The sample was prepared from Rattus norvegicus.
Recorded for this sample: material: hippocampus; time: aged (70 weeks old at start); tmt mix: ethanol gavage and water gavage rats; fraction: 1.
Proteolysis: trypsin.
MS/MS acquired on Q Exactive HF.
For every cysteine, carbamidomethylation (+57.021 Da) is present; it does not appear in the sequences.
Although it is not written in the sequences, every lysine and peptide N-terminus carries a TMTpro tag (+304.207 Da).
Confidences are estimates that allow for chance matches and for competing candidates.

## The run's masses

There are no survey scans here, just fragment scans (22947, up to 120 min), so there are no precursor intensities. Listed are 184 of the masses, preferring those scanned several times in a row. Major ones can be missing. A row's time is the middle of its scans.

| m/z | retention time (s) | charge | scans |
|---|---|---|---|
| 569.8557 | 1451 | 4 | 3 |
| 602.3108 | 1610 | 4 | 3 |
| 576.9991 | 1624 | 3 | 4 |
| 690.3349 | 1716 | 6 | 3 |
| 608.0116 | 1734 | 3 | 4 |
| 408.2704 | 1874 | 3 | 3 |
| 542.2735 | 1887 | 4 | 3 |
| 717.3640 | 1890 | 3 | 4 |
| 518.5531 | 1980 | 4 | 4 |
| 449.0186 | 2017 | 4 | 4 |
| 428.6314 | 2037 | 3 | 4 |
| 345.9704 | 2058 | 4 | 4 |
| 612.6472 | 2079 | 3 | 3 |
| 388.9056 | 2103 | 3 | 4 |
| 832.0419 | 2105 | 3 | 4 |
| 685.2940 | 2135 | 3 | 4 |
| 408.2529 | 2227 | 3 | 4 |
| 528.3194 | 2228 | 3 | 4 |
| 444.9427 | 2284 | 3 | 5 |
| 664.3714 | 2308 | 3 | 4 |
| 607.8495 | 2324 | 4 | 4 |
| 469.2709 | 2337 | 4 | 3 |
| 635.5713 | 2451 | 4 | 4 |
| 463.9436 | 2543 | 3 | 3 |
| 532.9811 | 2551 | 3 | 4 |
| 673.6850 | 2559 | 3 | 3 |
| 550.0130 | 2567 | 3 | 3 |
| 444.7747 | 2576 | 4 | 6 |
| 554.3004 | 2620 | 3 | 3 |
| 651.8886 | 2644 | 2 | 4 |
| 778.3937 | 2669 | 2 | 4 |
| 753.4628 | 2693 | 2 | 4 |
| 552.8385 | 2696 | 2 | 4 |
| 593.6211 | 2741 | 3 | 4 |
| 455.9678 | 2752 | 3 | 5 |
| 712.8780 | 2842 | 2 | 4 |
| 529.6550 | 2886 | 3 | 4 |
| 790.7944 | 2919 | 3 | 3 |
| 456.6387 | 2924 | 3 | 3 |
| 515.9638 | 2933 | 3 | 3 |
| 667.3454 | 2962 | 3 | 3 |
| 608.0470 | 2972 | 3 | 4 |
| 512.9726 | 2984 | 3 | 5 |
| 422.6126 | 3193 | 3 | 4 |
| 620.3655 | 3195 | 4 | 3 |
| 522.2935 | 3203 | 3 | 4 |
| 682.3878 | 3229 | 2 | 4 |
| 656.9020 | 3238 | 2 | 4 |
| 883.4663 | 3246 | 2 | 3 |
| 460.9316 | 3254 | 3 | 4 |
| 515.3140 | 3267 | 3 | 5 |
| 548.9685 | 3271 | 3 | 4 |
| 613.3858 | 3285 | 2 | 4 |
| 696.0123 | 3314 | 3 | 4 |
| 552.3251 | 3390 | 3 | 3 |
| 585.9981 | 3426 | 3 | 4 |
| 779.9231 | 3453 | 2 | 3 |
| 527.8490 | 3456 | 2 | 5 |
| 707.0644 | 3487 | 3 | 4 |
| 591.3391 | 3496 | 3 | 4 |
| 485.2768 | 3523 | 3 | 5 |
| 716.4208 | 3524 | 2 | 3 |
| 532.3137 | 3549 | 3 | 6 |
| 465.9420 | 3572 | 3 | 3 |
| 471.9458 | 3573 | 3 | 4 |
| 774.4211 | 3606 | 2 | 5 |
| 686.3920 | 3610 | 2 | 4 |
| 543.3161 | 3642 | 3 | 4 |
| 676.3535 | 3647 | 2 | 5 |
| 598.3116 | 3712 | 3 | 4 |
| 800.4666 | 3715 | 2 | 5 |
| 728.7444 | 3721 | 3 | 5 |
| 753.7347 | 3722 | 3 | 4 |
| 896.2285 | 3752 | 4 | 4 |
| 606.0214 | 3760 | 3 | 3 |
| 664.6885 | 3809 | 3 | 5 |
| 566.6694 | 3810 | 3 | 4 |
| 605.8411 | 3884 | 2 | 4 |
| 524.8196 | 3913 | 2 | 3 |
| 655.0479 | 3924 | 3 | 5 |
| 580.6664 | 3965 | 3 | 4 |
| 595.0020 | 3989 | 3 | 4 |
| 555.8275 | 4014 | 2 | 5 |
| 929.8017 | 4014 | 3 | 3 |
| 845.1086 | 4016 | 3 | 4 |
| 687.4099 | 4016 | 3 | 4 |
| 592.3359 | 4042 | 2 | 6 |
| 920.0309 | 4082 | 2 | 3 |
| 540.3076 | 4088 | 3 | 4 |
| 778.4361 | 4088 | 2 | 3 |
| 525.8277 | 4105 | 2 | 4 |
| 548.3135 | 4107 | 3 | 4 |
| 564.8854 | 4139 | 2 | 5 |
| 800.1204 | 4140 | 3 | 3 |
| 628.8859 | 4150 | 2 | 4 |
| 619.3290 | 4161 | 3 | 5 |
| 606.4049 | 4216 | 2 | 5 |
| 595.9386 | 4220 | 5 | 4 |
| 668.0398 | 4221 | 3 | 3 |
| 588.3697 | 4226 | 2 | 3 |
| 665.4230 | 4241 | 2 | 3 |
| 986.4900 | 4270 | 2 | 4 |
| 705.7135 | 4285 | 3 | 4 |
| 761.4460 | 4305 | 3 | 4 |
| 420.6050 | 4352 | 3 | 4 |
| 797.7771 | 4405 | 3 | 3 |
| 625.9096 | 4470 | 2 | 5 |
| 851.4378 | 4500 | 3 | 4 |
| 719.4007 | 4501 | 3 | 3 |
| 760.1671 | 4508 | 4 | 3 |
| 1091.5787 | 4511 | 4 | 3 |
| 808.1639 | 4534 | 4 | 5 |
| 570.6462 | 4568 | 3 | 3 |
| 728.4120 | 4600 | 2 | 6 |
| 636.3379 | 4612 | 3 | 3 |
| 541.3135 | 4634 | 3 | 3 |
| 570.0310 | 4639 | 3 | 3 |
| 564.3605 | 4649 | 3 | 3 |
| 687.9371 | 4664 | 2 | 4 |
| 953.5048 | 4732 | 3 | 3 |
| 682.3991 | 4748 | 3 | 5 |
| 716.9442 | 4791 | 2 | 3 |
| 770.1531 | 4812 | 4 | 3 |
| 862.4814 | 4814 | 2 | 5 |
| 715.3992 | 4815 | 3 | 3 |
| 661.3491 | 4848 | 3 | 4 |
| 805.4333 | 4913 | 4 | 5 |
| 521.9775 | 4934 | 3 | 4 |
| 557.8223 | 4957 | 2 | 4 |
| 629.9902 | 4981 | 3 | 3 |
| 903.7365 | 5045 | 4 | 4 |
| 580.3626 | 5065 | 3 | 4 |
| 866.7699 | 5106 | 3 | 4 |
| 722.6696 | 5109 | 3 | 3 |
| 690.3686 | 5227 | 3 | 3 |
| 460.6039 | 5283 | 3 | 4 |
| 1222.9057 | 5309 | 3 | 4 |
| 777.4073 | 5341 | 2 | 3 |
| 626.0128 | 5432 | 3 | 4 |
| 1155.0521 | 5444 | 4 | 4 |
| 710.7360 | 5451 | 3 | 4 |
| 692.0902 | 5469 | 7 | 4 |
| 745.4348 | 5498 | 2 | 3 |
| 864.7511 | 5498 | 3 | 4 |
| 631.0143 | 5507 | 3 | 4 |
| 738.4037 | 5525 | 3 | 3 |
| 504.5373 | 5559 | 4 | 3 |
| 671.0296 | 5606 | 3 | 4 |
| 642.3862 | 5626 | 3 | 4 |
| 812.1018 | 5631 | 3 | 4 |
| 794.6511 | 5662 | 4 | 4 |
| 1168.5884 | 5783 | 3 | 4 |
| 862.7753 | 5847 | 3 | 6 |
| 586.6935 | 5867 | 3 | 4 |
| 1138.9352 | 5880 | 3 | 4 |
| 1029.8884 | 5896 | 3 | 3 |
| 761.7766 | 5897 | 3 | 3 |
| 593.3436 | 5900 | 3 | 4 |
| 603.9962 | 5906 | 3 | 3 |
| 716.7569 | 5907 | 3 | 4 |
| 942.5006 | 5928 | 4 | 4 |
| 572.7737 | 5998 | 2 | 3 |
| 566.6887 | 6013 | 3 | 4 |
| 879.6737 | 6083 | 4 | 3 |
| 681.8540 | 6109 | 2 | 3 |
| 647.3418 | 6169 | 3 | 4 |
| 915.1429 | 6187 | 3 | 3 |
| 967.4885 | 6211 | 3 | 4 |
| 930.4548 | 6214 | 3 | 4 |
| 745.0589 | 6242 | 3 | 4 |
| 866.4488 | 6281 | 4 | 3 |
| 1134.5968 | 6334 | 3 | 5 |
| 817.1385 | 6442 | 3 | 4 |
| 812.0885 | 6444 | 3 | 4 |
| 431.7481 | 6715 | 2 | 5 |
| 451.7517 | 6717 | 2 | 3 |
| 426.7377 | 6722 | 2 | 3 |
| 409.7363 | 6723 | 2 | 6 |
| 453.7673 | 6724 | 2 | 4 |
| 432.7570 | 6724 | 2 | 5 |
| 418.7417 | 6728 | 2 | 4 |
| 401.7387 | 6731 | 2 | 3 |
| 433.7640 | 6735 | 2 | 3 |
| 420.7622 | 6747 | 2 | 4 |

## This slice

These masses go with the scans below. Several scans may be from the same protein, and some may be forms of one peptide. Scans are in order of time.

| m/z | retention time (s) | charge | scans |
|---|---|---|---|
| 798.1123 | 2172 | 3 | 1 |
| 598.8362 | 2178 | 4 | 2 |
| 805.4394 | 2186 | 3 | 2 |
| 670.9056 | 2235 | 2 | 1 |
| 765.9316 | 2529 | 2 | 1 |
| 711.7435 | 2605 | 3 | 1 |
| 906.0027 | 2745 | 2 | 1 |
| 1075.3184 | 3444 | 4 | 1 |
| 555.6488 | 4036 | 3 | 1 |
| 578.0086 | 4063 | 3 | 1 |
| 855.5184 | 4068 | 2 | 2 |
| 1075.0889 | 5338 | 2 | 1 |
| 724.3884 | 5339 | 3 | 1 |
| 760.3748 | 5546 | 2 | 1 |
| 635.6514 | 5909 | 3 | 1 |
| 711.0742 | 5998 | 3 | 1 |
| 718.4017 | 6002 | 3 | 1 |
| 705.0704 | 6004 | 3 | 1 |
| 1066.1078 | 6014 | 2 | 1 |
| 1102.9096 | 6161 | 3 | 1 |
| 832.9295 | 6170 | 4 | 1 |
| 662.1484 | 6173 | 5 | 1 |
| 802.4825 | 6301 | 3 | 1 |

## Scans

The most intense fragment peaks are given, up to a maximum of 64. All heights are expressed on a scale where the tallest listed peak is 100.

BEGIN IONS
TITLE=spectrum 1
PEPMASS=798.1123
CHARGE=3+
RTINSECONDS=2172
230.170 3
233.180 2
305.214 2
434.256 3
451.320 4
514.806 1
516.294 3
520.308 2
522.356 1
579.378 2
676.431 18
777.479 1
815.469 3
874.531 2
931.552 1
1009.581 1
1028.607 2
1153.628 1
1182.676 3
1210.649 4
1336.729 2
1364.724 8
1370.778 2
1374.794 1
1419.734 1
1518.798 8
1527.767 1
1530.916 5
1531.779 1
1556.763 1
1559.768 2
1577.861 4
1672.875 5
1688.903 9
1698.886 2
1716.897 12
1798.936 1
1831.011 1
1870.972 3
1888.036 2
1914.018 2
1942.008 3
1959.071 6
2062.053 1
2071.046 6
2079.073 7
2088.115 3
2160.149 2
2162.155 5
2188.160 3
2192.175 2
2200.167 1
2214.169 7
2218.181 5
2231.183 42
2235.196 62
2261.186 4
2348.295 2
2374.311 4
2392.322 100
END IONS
Top hit: EAGPRPPGSGPGPGPTPGAK (99%)
Fragment annotation: 451.320: y_1 +K, 522.356: y_2 +A, 579.378: y_3 +G, 676.431: y_4 +P, 777.479: y_5 +T, 874.531: y_6 +P, 931.552: y_7 +G, 1028.607: y_8 +P, 514.806: y_8^2+, 1182.676: y_10 +PG, 1577.861: y_15, 1831.011: y_17 +PR, 1888.036: y_18 +G, 1959.071: y_19 +A, 434.256: b_1 +E, 815.469: b_5, 1009.581: b_7 +PP, 1153.628: b_9 +GS, 1210.649: b_10 +G, 1364.724: b_12 +PG, 1518.798: b_14 +PG, 1716.897: b_16 +PT, 1870.972: b_18 +PG, 1942.008: b_19 +A, 1698.886: b_16-H2O, 1336.729: a_12, 1688.903: a_16, 1914.018: a_19, 2392.322: parent, 305.214: whole tag

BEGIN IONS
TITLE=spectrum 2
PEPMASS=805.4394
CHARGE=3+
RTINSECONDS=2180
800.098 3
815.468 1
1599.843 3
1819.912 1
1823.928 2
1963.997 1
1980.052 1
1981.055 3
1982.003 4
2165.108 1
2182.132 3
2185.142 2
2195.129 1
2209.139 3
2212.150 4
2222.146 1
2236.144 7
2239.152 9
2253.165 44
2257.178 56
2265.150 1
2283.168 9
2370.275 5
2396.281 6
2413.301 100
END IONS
Top hit: no peptide assigned

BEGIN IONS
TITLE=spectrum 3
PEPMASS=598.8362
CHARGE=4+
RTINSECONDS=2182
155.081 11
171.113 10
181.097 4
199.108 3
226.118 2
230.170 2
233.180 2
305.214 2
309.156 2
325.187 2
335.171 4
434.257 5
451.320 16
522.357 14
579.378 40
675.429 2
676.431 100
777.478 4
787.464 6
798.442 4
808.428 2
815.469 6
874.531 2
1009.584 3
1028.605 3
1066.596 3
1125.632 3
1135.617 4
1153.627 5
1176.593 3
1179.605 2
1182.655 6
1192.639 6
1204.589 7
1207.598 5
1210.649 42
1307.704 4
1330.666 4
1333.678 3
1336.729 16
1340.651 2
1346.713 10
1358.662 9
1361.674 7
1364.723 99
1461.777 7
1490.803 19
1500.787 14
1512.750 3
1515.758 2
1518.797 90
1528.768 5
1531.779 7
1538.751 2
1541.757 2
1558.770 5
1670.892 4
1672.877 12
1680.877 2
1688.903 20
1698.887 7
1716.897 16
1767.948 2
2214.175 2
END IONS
Same neutral mass as scan 1, in a different charge state and at about the same time. Recurring here: scan 1's b_16, y_1, y_2, y_3, y_4, y_5, y_6 and y_8.
Top hit: EAGPRPPGSGPGPGPTPGAK (99%)
Fragment annotation: 451.320: y_1 +K, 522.357: y_2 +A, 579.378: y_3 +G, 676.431: y_4 +P, 777.478: y_5 +T, 874.531: y_6 +P, 1028.605: y_8 +PG, 434.257: b_1 +E, 815.469: b_5, 1066.596: b_8 +PPG, 1153.627: b_9 +S, 1210.649: b_10 +G, 1307.704: b_11 +P, 1364.723: b_12 +G, 1461.777: b_13 +P, 1518.797: b_14 +G, 808.428: b_15^2+ +P, 1716.897: b_16 +T, 798.442: b_5-NH3, 1135.617: b_9-H2O, 1192.639: b_10-H2O, 1346.713: b_12-H2O, 1500.787: b_14-H2O, 1698.887: b_16-H2O, 1125.632: a_9, 1182.655: a_10, 1336.729: a_12, 1490.803: a_14, 1688.903: a_16, 155.081: internal GP, 171.113: internal PT-CO, 181.097: internal PT-H2O, 199.108: internal PT, 226.118: internal AGP, 309.156: internal GPGP, 305.214: whole tag

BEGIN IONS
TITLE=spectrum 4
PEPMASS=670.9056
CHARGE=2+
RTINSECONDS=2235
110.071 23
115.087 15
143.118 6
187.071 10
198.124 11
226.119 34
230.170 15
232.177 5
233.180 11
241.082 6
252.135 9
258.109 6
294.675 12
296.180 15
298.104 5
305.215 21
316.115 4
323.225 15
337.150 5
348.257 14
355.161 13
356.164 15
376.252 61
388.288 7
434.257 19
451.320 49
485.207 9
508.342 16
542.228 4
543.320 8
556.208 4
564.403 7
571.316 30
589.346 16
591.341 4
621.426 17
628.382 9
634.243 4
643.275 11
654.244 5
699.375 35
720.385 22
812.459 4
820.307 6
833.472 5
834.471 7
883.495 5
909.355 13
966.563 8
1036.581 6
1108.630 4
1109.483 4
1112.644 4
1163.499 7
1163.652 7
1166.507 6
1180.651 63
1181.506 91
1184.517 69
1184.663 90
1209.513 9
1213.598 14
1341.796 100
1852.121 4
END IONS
Top hit: AGGTEIGK (99%)
Fragment annotation: 451.320: y_1 +K, 508.342: y_2 +G, 621.426: y_3 +I, 376.252: b_1 +A, 591.341: b_4 +GGT, 720.385: b_5 +E, 833.472: b_6 +I, 348.257: a_1, 305.215: whole tag

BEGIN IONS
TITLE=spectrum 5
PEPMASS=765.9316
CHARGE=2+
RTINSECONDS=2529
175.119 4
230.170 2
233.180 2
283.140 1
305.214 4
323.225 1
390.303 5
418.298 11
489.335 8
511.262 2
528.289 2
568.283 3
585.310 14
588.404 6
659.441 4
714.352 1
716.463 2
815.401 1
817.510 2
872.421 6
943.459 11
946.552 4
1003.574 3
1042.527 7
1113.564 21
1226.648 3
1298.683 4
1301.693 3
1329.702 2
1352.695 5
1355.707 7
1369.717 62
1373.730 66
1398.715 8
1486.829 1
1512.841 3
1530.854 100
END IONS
Top hit: IAVAGTEGPGQAR (99%)
Fragment annotation: 175.119: y_1 +R, 528.289: y_5, 585.310: y_6 +G, 714.352: y_7 +E, 815.401: y_8 +T, 872.421: y_9 +G, 943.459: y_10 +A, 1042.527: y_11 +V, 1113.564: y_12 +A, 418.298: b_1 +I, 489.335: b_2 +A, 588.404: b_3 +V, 659.441: b_4 +A, 716.463: b_5 +G, 817.510: b_6 +T, 946.552: b_7 +E, 1003.574: b_8 +G, 511.262: y_5-NH3, 568.283: y_6-NH3, 390.303: a_1, 1530.854: parent, 283.140: internal PGQ, 305.214: whole tag

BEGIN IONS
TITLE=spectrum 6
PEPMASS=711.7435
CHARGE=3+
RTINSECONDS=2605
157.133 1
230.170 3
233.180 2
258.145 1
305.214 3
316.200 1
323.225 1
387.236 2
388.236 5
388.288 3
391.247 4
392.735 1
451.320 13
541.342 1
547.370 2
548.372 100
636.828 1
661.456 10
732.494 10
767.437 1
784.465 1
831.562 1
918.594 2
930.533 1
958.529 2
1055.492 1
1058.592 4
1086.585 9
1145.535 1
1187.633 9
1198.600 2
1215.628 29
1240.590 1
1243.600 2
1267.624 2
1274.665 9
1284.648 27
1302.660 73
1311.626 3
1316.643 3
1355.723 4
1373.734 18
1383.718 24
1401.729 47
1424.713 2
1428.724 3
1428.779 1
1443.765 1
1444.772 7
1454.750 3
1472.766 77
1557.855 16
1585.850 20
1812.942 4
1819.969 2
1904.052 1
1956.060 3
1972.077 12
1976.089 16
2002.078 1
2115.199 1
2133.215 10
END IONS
Top hit: PRPESSQESVALPK (95%)
Fragment annotation: 451.320: y_1 +K, 548.372: y_2 +P, 661.456: y_3 +L, 732.494: y_4 +A, 831.562: y_5 +V, 918.594: y_6 +S, 784.465: b_4, 392.735: b_4^2+, 958.529: b_6 +SS, 1086.585: b_7 +Q, 1215.628: b_8 +E, 1302.660: b_9 +S, 1401.729: b_10 +V, 1472.766: b_11 +A, 1585.850: b_12 +L, 1557.855: y_12-H2O, 541.342: b_2-NH3, 767.437: b_4-NH3, 1198.600: b_8-NH3, 1284.648: b_9-H2O, 1383.718: b_10-H2O, 1454.750: b_11-H2O, 930.533: a_6, 1058.592: a_7, 1187.633: a_8, 1274.665: a_9, 1373.734: a_10, 1444.772: a_11, 2133.215: parent, 258.145: internal SVA, 305.214: whole tag

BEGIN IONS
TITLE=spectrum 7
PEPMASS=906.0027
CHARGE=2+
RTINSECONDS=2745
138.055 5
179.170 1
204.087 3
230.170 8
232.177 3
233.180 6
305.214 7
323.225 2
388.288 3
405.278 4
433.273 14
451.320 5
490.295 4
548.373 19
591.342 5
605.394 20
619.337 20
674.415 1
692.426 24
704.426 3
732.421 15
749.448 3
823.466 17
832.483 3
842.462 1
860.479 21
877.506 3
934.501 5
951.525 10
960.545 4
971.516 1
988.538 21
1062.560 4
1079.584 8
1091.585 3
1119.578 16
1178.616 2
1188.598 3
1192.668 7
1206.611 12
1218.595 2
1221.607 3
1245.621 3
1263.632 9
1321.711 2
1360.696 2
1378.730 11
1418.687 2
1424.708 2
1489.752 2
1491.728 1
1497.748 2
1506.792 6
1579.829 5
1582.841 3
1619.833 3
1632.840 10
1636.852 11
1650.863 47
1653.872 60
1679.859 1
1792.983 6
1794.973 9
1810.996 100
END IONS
Top hit: QGELQQMSGPK (99%)
Fragment annotation: 451.320: y_1 +K, 548.373: y_2 +P, 605.394: y_3 +G, 692.426: y_4 +S, 823.466: y_5 +M, 951.525: y_6 +Q, 1079.584: y_7 +Q, 1192.668: y_8 +L, 1321.711: y_9 +E, 1378.730: y_10 +G, 433.273: b_1 +Q, 490.295: b_2 +G, 619.337: b_3 +E, 732.421: b_4 +L, 860.479: b_5 +Q, 988.538: b_6 +Q, 1119.578: b_7 +M, 1206.611: b_8 +S, 1263.632: b_9 +G, 1360.696: b_10 +P, 674.415: y_4-H2O, 934.501: y_6-NH3, 1062.560: y_7-NH3, 842.462: b_5-H2O, 971.516: b_6-NH3, 1188.598: b_8-H2O, 1245.621: b_9-H2O, 405.278: a_1, 591.342: a_3, 704.426: a_4, 832.483: a_5, 960.545: a_6, 1091.585: a_7, 1178.616: a_8, 1810.996: parent, 305.214: whole tag

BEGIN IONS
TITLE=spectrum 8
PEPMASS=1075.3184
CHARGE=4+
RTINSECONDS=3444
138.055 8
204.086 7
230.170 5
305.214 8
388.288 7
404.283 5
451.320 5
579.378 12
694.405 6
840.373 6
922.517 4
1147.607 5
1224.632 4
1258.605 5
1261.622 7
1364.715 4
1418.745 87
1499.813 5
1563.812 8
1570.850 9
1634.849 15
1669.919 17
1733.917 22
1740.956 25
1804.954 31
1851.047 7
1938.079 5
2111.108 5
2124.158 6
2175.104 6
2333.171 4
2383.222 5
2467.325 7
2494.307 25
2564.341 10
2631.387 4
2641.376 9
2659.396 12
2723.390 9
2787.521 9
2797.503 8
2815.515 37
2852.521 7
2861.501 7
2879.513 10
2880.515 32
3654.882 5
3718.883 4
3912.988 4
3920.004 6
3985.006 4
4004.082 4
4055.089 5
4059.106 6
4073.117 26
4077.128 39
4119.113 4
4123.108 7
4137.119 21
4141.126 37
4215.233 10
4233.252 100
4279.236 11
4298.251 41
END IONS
Top hit: VGSSM(+15.99)RPSLEAQAVAPSGEWSKPPSGSAVEDQK (90%)
Fragment annotation: 451.320: y_1 +K, 579.378: y_2 +Q, 694.405: y_3 +D, 922.517: y_5 +VE, 1224.632: y_9, 1418.745: y_11 +PP, 1851.047: y_12 +K, 1938.079: y_13 +S, 2124.158: y_14 +W, 2494.307: y_18, 404.283: b_1 +V, 1364.715: b_10, 1563.812: b_12 +AQ, 1634.849: b_13 +A, 1733.917: b_14 +V, 1804.954: b_15 +A, 2175.104: b_19, 2880.515: b_22 +WSK, 1499.813: b_12-CH4SO, 1570.850: b_13-CH4SO, 1669.919: b_14-CH4SO, 1740.956: b_15-CH4SO, 2111.108: b_19-CH4SO, 2852.521: a_22, 4298.251: parent, 305.214: whole tag

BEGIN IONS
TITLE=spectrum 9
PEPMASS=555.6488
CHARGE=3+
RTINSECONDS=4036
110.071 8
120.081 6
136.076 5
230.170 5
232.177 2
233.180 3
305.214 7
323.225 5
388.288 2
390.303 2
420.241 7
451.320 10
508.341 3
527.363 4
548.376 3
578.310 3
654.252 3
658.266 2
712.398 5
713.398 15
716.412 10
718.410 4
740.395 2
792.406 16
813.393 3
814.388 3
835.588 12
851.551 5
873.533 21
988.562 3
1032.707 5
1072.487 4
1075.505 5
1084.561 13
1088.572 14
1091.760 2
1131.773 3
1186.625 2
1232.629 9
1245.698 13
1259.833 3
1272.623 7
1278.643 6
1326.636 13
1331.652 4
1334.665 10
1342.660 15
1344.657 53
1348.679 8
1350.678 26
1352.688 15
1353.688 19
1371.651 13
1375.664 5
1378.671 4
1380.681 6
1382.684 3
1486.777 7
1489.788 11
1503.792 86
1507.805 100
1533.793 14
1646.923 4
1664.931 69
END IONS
Top hit: DSAVDLSSLK and a sodium ion in place of a proton (+21.982 Da), position not fixed by the fragments (35%)
Fragment annotation: 451.320: y_1 +K, 851.551: y_5, 988.562: y_6 +D(+21.98), 1245.698: y_9 +SAV, 420.241: b_1 +D, 578.310: b_3 +SA, 814.388: b_5 +VD(+21.98), 1664.931: parent, 305.214: whole tag

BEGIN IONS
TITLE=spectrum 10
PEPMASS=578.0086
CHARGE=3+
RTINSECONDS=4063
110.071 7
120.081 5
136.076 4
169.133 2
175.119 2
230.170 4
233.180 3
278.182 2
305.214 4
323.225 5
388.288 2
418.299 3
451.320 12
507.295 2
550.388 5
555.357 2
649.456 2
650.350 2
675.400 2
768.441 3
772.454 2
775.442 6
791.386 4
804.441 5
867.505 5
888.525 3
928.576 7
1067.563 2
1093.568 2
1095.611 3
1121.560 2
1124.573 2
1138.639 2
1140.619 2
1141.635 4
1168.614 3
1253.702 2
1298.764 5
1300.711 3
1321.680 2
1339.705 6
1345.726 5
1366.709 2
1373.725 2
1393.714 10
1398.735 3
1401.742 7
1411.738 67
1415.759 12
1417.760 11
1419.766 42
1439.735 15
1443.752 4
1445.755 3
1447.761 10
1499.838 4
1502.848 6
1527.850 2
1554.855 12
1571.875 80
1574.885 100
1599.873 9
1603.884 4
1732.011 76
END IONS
Top hit: no peptide assigned

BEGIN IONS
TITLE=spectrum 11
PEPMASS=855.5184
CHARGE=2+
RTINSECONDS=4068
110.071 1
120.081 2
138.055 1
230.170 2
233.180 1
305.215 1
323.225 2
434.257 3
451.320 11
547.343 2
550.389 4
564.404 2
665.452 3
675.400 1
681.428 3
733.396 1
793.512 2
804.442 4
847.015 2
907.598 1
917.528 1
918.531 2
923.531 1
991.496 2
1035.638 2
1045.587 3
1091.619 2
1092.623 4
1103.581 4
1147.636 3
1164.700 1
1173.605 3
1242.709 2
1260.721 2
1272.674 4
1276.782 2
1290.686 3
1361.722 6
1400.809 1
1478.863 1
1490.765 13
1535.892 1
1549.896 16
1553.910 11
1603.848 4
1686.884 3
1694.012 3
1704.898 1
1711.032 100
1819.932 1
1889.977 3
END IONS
Top hit: ELQELQTIK (99%)
Fragment annotation: 451.320: y_1 +K, 564.404: y_2 +I, 665.452: y_3 +T, 793.512: y_4 +Q, 1035.638: y_6 +EL, 1276.782: y_8 +LQ, 434.257: b_1 +E, 547.343: b_2 +L, 675.400: b_3 +Q, 804.442: b_4 +E, 917.528: b_5 +L, 1045.587: b_6 +Q, 305.215: whole tag

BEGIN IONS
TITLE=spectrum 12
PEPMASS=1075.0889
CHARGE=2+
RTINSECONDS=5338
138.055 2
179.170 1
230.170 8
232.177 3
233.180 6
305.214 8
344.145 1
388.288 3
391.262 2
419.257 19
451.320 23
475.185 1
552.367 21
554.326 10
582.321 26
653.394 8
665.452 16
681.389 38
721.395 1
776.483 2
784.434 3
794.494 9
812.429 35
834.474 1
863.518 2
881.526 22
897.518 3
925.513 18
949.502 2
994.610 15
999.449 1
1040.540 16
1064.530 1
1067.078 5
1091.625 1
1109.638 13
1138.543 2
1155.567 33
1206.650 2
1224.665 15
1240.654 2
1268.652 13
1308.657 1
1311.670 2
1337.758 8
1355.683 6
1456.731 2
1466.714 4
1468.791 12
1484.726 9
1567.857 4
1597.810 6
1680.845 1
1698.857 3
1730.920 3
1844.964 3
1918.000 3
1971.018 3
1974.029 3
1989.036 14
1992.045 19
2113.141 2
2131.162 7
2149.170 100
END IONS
Top hit: NYVMIDDISELTK (99%)
Fragment annotation: 451.320: y_1 +K, 552.367: y_2 +T, 665.452: y_3 +L, 794.494: y_4 +E, 881.526: y_5 +S, 994.610: y_6 +I, 1109.638: y_7 +D, 1224.665: y_8 +D, 1337.758: y_9 +I, 1468.791: y_10 +M, 1567.857: y_11 +V, 784.434: y_11^2+, 1730.920: y_12 +Y, 419.257: b_1 +N, 582.321: b_2 +Y, 681.389: b_3 +V, 812.429: b_4 +M, 925.513: b_5 +I, 1040.540: b_6 +D, 1155.567: b_7 +D, 1268.652: b_8 +I, 1355.683: b_9 +S, 1484.726: b_10 +E, 1597.810: b_11 +L, 1698.857: b_12 +T, 776.483: y_4-H2O, 863.518: y_5-H2O, 1091.625: y_7-H2O, 1206.650: y_8-H2O, 1138.543: b_7-NH3, 1466.714: b_10-H2O, 1680.845: b_12-H2O, 391.262: a_1, 554.326: a_2, 653.394: a_3, 897.518: a_5, 1240.654: a_8, 1456.731: a_10, 2149.170: parent, 344.145: internal IDD, 475.185: internal MIDD, 305.214: whole tag

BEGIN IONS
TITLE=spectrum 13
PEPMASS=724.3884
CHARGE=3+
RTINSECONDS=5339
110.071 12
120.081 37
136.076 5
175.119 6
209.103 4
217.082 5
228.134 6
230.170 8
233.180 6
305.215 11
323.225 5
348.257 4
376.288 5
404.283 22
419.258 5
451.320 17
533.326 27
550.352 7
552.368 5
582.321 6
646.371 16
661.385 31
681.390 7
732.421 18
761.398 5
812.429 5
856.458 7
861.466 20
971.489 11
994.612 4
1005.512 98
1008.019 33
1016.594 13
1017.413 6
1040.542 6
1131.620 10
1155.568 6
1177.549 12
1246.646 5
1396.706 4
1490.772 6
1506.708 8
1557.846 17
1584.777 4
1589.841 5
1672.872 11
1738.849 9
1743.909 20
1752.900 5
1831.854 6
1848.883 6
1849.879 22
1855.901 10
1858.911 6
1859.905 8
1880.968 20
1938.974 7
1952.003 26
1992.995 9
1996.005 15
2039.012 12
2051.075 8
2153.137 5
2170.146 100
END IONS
Top hit: NYVMIDDISELTK + a sodium ion in place of a proton (+21.982 Da) (site open) (40%)
Fragment annotation: 451.320: y_1 +K, 552.368: y_2 +T, 994.612: y_6, 1131.620: y_7 +D(+21.98), 1246.646: y_8 +D, 1490.772: y_10 +MI, 1589.841: y_11 +V, 1752.900: y_12 +Y, 419.258: b_1 +N, 582.321: b_2 +Y, 681.390: b_3 +V, 812.429: b_4 +M, 1040.542: b_6 +ID, 1177.549: b_7 +D(+21.98), 1506.708: b_10 +ISE, 136.076: imm Y, 305.215: whole tag

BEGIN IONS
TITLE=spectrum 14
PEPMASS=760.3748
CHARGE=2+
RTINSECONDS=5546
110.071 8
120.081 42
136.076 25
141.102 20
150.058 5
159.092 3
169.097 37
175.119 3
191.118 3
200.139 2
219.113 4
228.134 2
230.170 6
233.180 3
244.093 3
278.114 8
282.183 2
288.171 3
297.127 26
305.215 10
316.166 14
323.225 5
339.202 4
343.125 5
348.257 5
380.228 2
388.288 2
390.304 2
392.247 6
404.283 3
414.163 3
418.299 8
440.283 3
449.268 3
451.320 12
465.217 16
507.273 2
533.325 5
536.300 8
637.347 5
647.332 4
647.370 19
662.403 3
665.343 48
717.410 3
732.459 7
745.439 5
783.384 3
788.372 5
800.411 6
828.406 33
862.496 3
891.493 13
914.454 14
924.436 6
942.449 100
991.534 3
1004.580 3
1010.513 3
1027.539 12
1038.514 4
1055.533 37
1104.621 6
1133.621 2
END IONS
Top hit: SGSEYNLPAFM (99%)
Fragment annotation: 150.058: y_1 +M, 297.127: y_2 +F, 465.217: y_4 +PA, 392.247: b_1 +S, 449.268: b_2 +G, 536.300: b_3 +S, 665.343: b_4 +E, 828.406: b_5 +Y, 942.449: b_6 +N, 1055.533: b_7 +L, 647.332: b_4-H2O, 924.436: b_6-H2O, 1038.514: b_7-NH3, 637.347: a_4, 800.411: a_5, 914.454: a_6, 1027.539: a_7, 141.102: internal PA-CO, 169.097: internal PA, 191.118: internal AF-CO, 200.139: internal NL-CO, 219.113: internal AF, 228.134: internal NL, 278.114: internal YN, 282.183: internal LPA, 316.166: internal PAF, 120.081: imm F, 136.076: imm Y, 305.215: whole tag

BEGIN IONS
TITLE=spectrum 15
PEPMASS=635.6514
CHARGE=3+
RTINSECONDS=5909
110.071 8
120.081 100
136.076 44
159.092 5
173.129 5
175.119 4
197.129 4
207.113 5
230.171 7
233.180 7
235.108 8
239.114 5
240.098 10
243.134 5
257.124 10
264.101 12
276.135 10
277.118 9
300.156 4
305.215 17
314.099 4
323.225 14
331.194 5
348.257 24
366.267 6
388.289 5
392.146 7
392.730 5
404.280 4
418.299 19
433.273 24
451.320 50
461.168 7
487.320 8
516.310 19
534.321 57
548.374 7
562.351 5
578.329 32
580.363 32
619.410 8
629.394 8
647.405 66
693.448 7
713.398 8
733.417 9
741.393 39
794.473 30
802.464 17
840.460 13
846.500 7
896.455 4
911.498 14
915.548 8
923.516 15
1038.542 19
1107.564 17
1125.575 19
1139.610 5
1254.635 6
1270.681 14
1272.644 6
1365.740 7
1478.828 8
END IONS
Top hit: QTLFEDSFQQIMN (99%)
Fragment annotation: 264.101: y_2 +MN, 433.273: b_1 +Q, 534.321: b_2 +T, 647.405: b_3 +L, 794.473: b_4 +F, 923.516: b_5 +E, 1038.542: b_6 +D, 1125.575: b_7 +S, 1272.644: b_8 +F, 516.310: b_2-H2O, 629.394: b_3-H2O, 1107.564: b_7-H2O, 1254.635: b_8-H2O, 619.410: a_3, 207.113: internal SF-CO, 235.108: internal SF, 257.124: internal QQ, 276.135: internal FQ, 277.118: internal FE, 392.146: internal FED, 120.081: imm F, 305.215: whole tag

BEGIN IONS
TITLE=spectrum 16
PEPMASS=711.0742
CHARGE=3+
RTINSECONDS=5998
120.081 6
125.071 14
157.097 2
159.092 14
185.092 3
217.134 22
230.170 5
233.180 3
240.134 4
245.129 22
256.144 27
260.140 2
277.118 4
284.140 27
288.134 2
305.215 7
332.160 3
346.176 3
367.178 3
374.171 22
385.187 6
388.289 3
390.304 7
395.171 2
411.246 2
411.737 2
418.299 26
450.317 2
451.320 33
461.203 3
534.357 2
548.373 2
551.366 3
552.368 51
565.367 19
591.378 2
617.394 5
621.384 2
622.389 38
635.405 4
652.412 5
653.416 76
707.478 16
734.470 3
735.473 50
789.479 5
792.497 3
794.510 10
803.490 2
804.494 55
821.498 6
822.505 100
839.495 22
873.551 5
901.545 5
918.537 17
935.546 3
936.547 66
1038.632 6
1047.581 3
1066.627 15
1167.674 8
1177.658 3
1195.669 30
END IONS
Top hit: LFGLSPFEPWTTK (99%)
Fragment annotation: 451.320: y_1 +K, 552.368: y_2 +T, 653.416: y_3 +T, 839.495: y_4 +W, 936.547: y_5 +P, 418.299: b_1 +L, 565.367: b_2 +F, 622.389: b_3 +G, 735.473: b_4 +L, 822.505: b_5 +S, 1066.627: b_7 +PF, 1195.669: b_8 +E, 534.357: y_2-H2O, 635.405: y_3-H2O, 411.246: y_4-H2O^2+, 411.737: y_4-NH3^2+, 918.537: y_5-H2O, 1047.581: y_6-H2O, 804.494: b_5-H2O, 901.545: b_6-H2O, 1177.658: b_8-H2O, 390.304: a_1, 707.478: a_4, 794.510: a_5, 1038.632: a_7, 1167.674: a_8, 157.097: internal SP-CO, 185.092: internal SP, 217.134: internal PF-CO, 245.129: internal PF, 256.144: internal PW-CO, 260.140: internal WT-CO, 277.118: internal FE, 284.140: internal PW, 288.134: internal WT, 332.160: internal SPF, 367.178: internal PWT-H2O, 374.171: internal PFE, 385.187: internal PWT, 461.203: internal SPFE, 120.081: imm F, 159.092: imm W, 305.215: whole tag

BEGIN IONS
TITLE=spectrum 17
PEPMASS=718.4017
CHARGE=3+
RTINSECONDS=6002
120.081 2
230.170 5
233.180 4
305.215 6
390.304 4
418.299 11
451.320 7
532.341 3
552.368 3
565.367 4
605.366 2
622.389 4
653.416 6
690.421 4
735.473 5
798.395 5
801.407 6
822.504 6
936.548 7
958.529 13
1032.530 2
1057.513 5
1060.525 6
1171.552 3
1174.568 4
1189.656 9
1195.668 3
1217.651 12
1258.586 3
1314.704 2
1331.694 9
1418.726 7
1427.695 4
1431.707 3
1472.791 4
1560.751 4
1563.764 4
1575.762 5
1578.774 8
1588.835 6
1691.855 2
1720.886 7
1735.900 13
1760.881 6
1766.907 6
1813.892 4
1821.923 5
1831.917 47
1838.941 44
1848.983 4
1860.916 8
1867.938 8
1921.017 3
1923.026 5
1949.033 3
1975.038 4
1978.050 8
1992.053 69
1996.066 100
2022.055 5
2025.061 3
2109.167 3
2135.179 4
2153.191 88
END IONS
Compared with scan 16, the neutral mass is about 21.98 Da heavier. Recurring here: scan 16's b_2, b_3, b_4, b_5, y_1, y_2, y_3 and y_5. Moved by the same mass: scan 16's b_8 to 1217.651.
Top hit: LFGLSPFEPWTTK with a sodium ion in place of a proton (+21.982 Da) (unlocalised) (90%)
Fragment annotation: 451.320: y_1 +K, 552.368: y_2 +T, 653.416: y_3 +T, 936.548: y_5 +PW, 1331.694: y_8 +PFE(+21.98), 1418.726: y_9 +S, 1588.835: y_11 +GL, 1735.900: y_12 +F, 418.299: b_1 +L, 565.367: b_2 +F, 622.389: b_3 +G, 735.473: b_4 +L, 822.504: b_5 +S, 1217.651: b_8 +PFE(+21.98), 1314.704: b_9 +P, 390.304: a_1, 1189.656: a_8, 2153.191: parent, 120.081: imm F, 305.215: whole tag

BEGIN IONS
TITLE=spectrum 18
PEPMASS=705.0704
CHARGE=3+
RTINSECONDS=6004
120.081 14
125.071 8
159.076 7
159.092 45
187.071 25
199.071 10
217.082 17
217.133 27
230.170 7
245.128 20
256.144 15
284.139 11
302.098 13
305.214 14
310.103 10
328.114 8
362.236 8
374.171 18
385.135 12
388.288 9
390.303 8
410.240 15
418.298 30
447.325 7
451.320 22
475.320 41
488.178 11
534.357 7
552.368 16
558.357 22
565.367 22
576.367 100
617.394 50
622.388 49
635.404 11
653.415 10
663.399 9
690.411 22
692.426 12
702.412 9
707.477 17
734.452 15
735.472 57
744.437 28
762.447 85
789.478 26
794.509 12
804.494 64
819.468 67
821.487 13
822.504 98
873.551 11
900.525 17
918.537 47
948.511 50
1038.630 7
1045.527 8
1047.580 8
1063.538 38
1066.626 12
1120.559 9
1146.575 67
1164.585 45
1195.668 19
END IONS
Compared with scan 16, the neutral mass is about 18.01 Da lighter. Recurring here: that scan's b_2, b_3, b_4, b_5, b_7, b_8, y_1 and y_2. Shifted by that mass: that scan's y_3 to 635.404, y_4 to 821.487, y_5 to 918.537.
Top hit: LFGLSPFEPWT(-18.01)TK (80%); or LFGLSPFEPWTT(-18.01)K (5%)
These differ only in where the modification sits.
Fragment annotation for the first candidate: 451.320: y_1 +K, 552.368: y_2 +T, 635.404: y_3 +T(-18.01), 821.487: y_4 +W, 918.537: y_5 +P, 1047.580: y_6 +E, 418.298: b_1 +L, 565.367: b_2 +F, 622.388: b_3 +G, 735.472: b_4 +L, 822.504: b_5 +S, 1066.626: b_7 +PF, 1195.668: b_8 +E, 534.357: y_2-H2O, 617.394: y_3-H2O, 900.525: y_5-H2O, 804.494: b_5-H2O, 390.303: a_1, 707.477: a_4, 794.509: a_5, 1038.630: a_7, 374.171: internal PFE, 120.081: imm F, 159.092: imm W, 305.214: whole tag

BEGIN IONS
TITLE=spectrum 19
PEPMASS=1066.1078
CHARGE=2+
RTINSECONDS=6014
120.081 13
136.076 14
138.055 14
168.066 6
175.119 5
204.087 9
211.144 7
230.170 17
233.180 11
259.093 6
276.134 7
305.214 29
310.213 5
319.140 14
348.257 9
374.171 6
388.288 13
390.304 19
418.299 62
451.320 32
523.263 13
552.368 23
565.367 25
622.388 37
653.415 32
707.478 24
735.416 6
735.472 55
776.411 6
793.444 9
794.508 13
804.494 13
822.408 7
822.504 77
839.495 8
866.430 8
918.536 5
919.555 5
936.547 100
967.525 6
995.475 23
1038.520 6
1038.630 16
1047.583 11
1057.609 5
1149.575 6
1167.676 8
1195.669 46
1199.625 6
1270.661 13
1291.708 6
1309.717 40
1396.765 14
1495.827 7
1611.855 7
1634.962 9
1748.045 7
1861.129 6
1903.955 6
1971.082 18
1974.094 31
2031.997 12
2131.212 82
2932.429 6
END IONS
The same neutral mass as scan 16, at another charge and at about the same time. The peaks in common include that scan's b_4, b_5, b_8, y_1, y_2, y_3, y_4 and y_5.
Top hit: LFGLSPFEPWTTK (99%)
Fragment annotation: 451.320: y_1 +K, 552.368: y_2 +T, 653.415: y_3 +T, 839.495: y_4 +W, 936.547: y_5 +P, 1309.717: y_8 +PFE, 418.299: b_1 +L, 565.367: b_2 +F, 622.388: b_3 +G, 735.472: b_4 +L, 822.504: b_5 +S, 919.555: b_6 +P, 1195.669: b_8 +FE, 918.536: y_5-H2O, 1047.583: y_6-H2O, 1291.708: y_8-H2O, 804.494: b_5-H2O, 390.304: a_1, 707.478: a_4, 794.508: a_5, 1167.676: a_8, 2131.212: parent, 374.171: internal PFE, 120.081: imm F, 305.214: whole tag

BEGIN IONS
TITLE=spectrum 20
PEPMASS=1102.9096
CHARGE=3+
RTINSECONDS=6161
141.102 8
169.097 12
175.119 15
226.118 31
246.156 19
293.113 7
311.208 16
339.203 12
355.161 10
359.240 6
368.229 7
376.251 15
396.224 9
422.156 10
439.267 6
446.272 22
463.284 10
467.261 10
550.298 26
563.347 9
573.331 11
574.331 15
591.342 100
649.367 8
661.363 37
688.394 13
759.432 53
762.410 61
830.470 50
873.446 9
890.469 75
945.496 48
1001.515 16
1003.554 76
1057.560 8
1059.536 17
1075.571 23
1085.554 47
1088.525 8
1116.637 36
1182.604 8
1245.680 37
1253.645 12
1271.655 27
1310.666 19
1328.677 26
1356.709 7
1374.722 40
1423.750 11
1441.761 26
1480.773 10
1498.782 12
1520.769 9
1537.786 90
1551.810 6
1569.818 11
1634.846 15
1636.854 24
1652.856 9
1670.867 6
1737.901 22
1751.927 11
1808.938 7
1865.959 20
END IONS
Top hit: ASQPAADGTPAGLGATVYEEILQTSQSIAR (99%)
Fragment annotation: 175.119: y_1 +R, 246.156: y_2 +A, 359.240: y_3 +I, 446.272: y_4 +S, 574.331: y_5 +Q, 661.363: y_6 +S, 762.410: y_7 +T, 890.469: y_8 +Q, 1003.554: y_9 +L, 1116.637: y_10 +I, 1245.680: y_11 +E, 1374.722: y_12 +E, 1537.786: y_13 +Y, 1636.854: y_14 +V, 1737.901: y_15 +T, 1808.938: y_16 +A, 1865.959: y_17 +G, 376.251: b_1 +A, 463.284: b_2 +S, 591.342: b_3 +Q, 688.394: b_4 +P, 759.432: b_5 +A, 830.470: b_6 +A, 945.496: b_7 +D, 1271.655: b_11, 1328.677: b_12 +G, 1441.761: b_13 +L, 1498.782: b_14 +G, 1569.818: b_15 +A, 1670.867: b_16 +T, 873.446: y_8-NH3, 1356.709: y_12-H2O, 1520.769: y_13-NH3, 573.331: b_3-H2O, 1085.554: b_9-H2O, 1182.604: b_10-H2O, 1253.645: b_11-H2O, 1310.666: b_12-H2O, 1423.750: b_13-H2O, 1480.773: b_14-H2O, 1551.810: b_15-H2O, 1652.856: b_16-H2O, 1751.927: b_17-H2O, 563.347: a_3, 141.102: internal PA-CO, 169.097: internal PA, 226.118: internal QP, 293.113: internal YE, 339.203: internal PAGL, 355.161: internal PAAD, 396.224: internal PAGLG, 422.156: internal YEE, 467.261: internal PAGLGA

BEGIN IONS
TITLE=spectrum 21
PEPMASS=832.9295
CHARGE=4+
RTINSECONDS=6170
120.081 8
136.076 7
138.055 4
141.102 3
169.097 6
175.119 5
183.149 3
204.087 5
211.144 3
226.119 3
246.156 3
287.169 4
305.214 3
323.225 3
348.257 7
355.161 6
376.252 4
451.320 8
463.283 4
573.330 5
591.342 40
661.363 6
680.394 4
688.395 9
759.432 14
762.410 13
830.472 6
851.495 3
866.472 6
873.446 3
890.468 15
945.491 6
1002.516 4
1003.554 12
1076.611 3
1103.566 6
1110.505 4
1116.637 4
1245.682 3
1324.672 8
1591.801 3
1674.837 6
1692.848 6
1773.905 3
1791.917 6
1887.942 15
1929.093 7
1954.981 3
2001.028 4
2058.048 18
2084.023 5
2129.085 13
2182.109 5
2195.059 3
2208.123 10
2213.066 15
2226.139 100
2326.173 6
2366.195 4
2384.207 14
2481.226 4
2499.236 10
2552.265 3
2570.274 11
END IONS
Top hit: no confident match

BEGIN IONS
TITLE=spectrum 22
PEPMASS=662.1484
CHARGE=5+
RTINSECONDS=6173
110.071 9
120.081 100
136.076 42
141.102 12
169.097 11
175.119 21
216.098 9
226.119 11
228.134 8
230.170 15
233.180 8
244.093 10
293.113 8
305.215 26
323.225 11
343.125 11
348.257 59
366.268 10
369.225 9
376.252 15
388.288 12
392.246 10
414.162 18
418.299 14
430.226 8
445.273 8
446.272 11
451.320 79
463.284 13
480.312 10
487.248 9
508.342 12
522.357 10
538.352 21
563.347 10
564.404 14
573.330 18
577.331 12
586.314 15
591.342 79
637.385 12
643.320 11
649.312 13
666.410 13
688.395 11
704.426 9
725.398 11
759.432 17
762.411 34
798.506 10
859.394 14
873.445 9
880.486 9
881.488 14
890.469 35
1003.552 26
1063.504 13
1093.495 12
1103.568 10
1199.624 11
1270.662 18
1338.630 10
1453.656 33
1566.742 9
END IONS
The same neutral mass as scan 20, in a different charge state and at about the same time. Recurring here: scan 20's b_3, b_4, b_5, y_1, y_4, y_7, y_8 and y_9.
Top hit: ASQPAADGTPAGLGATVYEEILQTSQSIAR (90%)
Fragment annotation: 175.119: y_1 +R, 446.272: y_4 +SIA, 762.411: y_7 +TSQ, 890.469: y_8 +Q, 1003.552: y_9 +L, 376.252: b_1 +A, 463.284: b_2 +S, 591.342: b_3 +Q, 688.395: b_4 +P, 759.432: b_5 +A, 1103.568: b_9, 873.445: y_8-NH3, 445.273: b_2-H2O, 573.330: b_3-H2O, 348.257: a_1, 563.347: a_3, 226.119: internal PAG, 228.134: internal GLG, 244.093: internal ADG, 430.226: internal LQTS, 136.076: imm Y, 305.215: whole tag

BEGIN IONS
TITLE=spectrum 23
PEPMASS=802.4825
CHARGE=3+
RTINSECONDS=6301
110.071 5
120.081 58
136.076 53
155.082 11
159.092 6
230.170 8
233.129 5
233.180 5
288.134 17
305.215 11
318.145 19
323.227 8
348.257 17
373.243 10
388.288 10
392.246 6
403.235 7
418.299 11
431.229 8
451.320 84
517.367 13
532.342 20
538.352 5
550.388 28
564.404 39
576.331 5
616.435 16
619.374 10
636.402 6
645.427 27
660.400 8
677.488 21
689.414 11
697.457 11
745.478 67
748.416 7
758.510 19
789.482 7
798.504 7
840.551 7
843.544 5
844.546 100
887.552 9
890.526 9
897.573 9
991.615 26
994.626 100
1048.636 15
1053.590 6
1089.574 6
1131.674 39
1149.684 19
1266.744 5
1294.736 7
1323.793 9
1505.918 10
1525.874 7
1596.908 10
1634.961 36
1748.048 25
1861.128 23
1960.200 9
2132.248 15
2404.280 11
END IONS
Top hit: LVVEVFGTYVPGYLLK (99%)
Fragment annotation: 451.320: y_1 +K, 564.404: y_2 +L, 677.488: y_3 +L, 840.551: y_4 +Y, 897.573: y_5 +G, 994.626: y_6 +P, 418.299: b_1 +L, 517.367: b_2 +V, 616.435: b_3 +V, 745.478: b_4 +E, 844.546: b_5 +V, 991.615: b_6 +F, 1048.636: b_7 +G, 1149.684: b_8 +T, 1131.674: b_8-H2O, 1294.736: b_9-H2O, 155.082: internal PG, 318.145: internal PGY, 431.229: internal PGYL, 120.081: imm F, 136.076: imm Y, 305.215: whole tag

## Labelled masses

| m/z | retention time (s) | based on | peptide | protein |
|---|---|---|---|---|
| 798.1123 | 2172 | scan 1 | EAGPRPPGSGPGPGPTPGAK | Bsn |
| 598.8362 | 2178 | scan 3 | EAGPRPPGSGPGPGPTPGAK | Bsn |
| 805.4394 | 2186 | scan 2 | unassigned | - |
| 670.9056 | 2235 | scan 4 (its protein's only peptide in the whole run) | AGGTEIGK | Zranb2 (rests on one peptide) |
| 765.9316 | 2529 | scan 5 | IAVAGTEGPGQAR | Bsn |
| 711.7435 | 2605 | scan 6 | PRPESSQESVALPK | Bsn |
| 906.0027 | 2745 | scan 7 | QGELQQMSGPK | Ngef |
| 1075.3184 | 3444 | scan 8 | VGSSM(+15.99)RPSLEAQAVAPSGEWSKPPSGSAVEDQK | Bsn |
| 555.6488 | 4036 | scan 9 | DSAVDLSSLK + a sodium ion in place of a proton (+21.982 Da) (site open) (only a guess) | Bsn, if the peptide is right |
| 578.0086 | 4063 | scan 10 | unassigned | - |
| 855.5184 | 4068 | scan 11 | ELQELQTIK | Bsn |
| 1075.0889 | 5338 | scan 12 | NYVMIDDISELTK | Bsn |
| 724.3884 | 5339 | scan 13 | NYVMIDDISELTK with a sodium ion in place of a proton (+21.982 Da); the site is not settled (only a guess) | Bsn, if the peptide is right |
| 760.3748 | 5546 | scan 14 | SGSEYNLPAFM | Bsn |
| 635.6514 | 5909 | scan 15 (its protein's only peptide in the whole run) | QTLFEDSFQQIMN | Wwp2 (rests on one peptide) |
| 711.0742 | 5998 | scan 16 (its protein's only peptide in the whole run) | LFGLSPFEPWTTK | Ndufa9 (rests on one peptide) |
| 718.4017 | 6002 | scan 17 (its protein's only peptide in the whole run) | LFGLSPFEPWTTK, carrying a sodium ion in place of a proton (+21.982 Da) at an undetermined site | Ndufa9 (rests on one peptide) |
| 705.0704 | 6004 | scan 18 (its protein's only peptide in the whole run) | LFGLSPFEPWT(-18.01)TK (site uncertain) | Ndufa9 (rests on one peptide) |
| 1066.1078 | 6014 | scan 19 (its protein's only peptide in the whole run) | LFGLSPFEPWTTK | Ndufa9 (rests on one peptide) |
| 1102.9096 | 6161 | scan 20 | ASQPAADGTPAGLGATVYEEILQTSQSIAR | Bsn |
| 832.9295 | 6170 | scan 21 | unassigned | - |
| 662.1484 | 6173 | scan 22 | ASQPAADGTPAGLGATVYEEILQTSQSIAR | Bsn |
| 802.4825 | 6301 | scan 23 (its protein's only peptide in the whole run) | LVVEVFGTYVPGYLLK | Adgrg1 (rests on one peptide) |

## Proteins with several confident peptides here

- Scans 1, 3, 5, 6, 8, 11, 12, 14, 20 and 22: 8 peptides of Protein bassoon (Bsn, O88778). These scans cover residues 391-410, 724-756, 877-890, 1144-1154, 1236-1265, 2409-2417, 2505-2517 and 3224-3236 of its 3938 residues. Scans 9 and 13 may belong here too.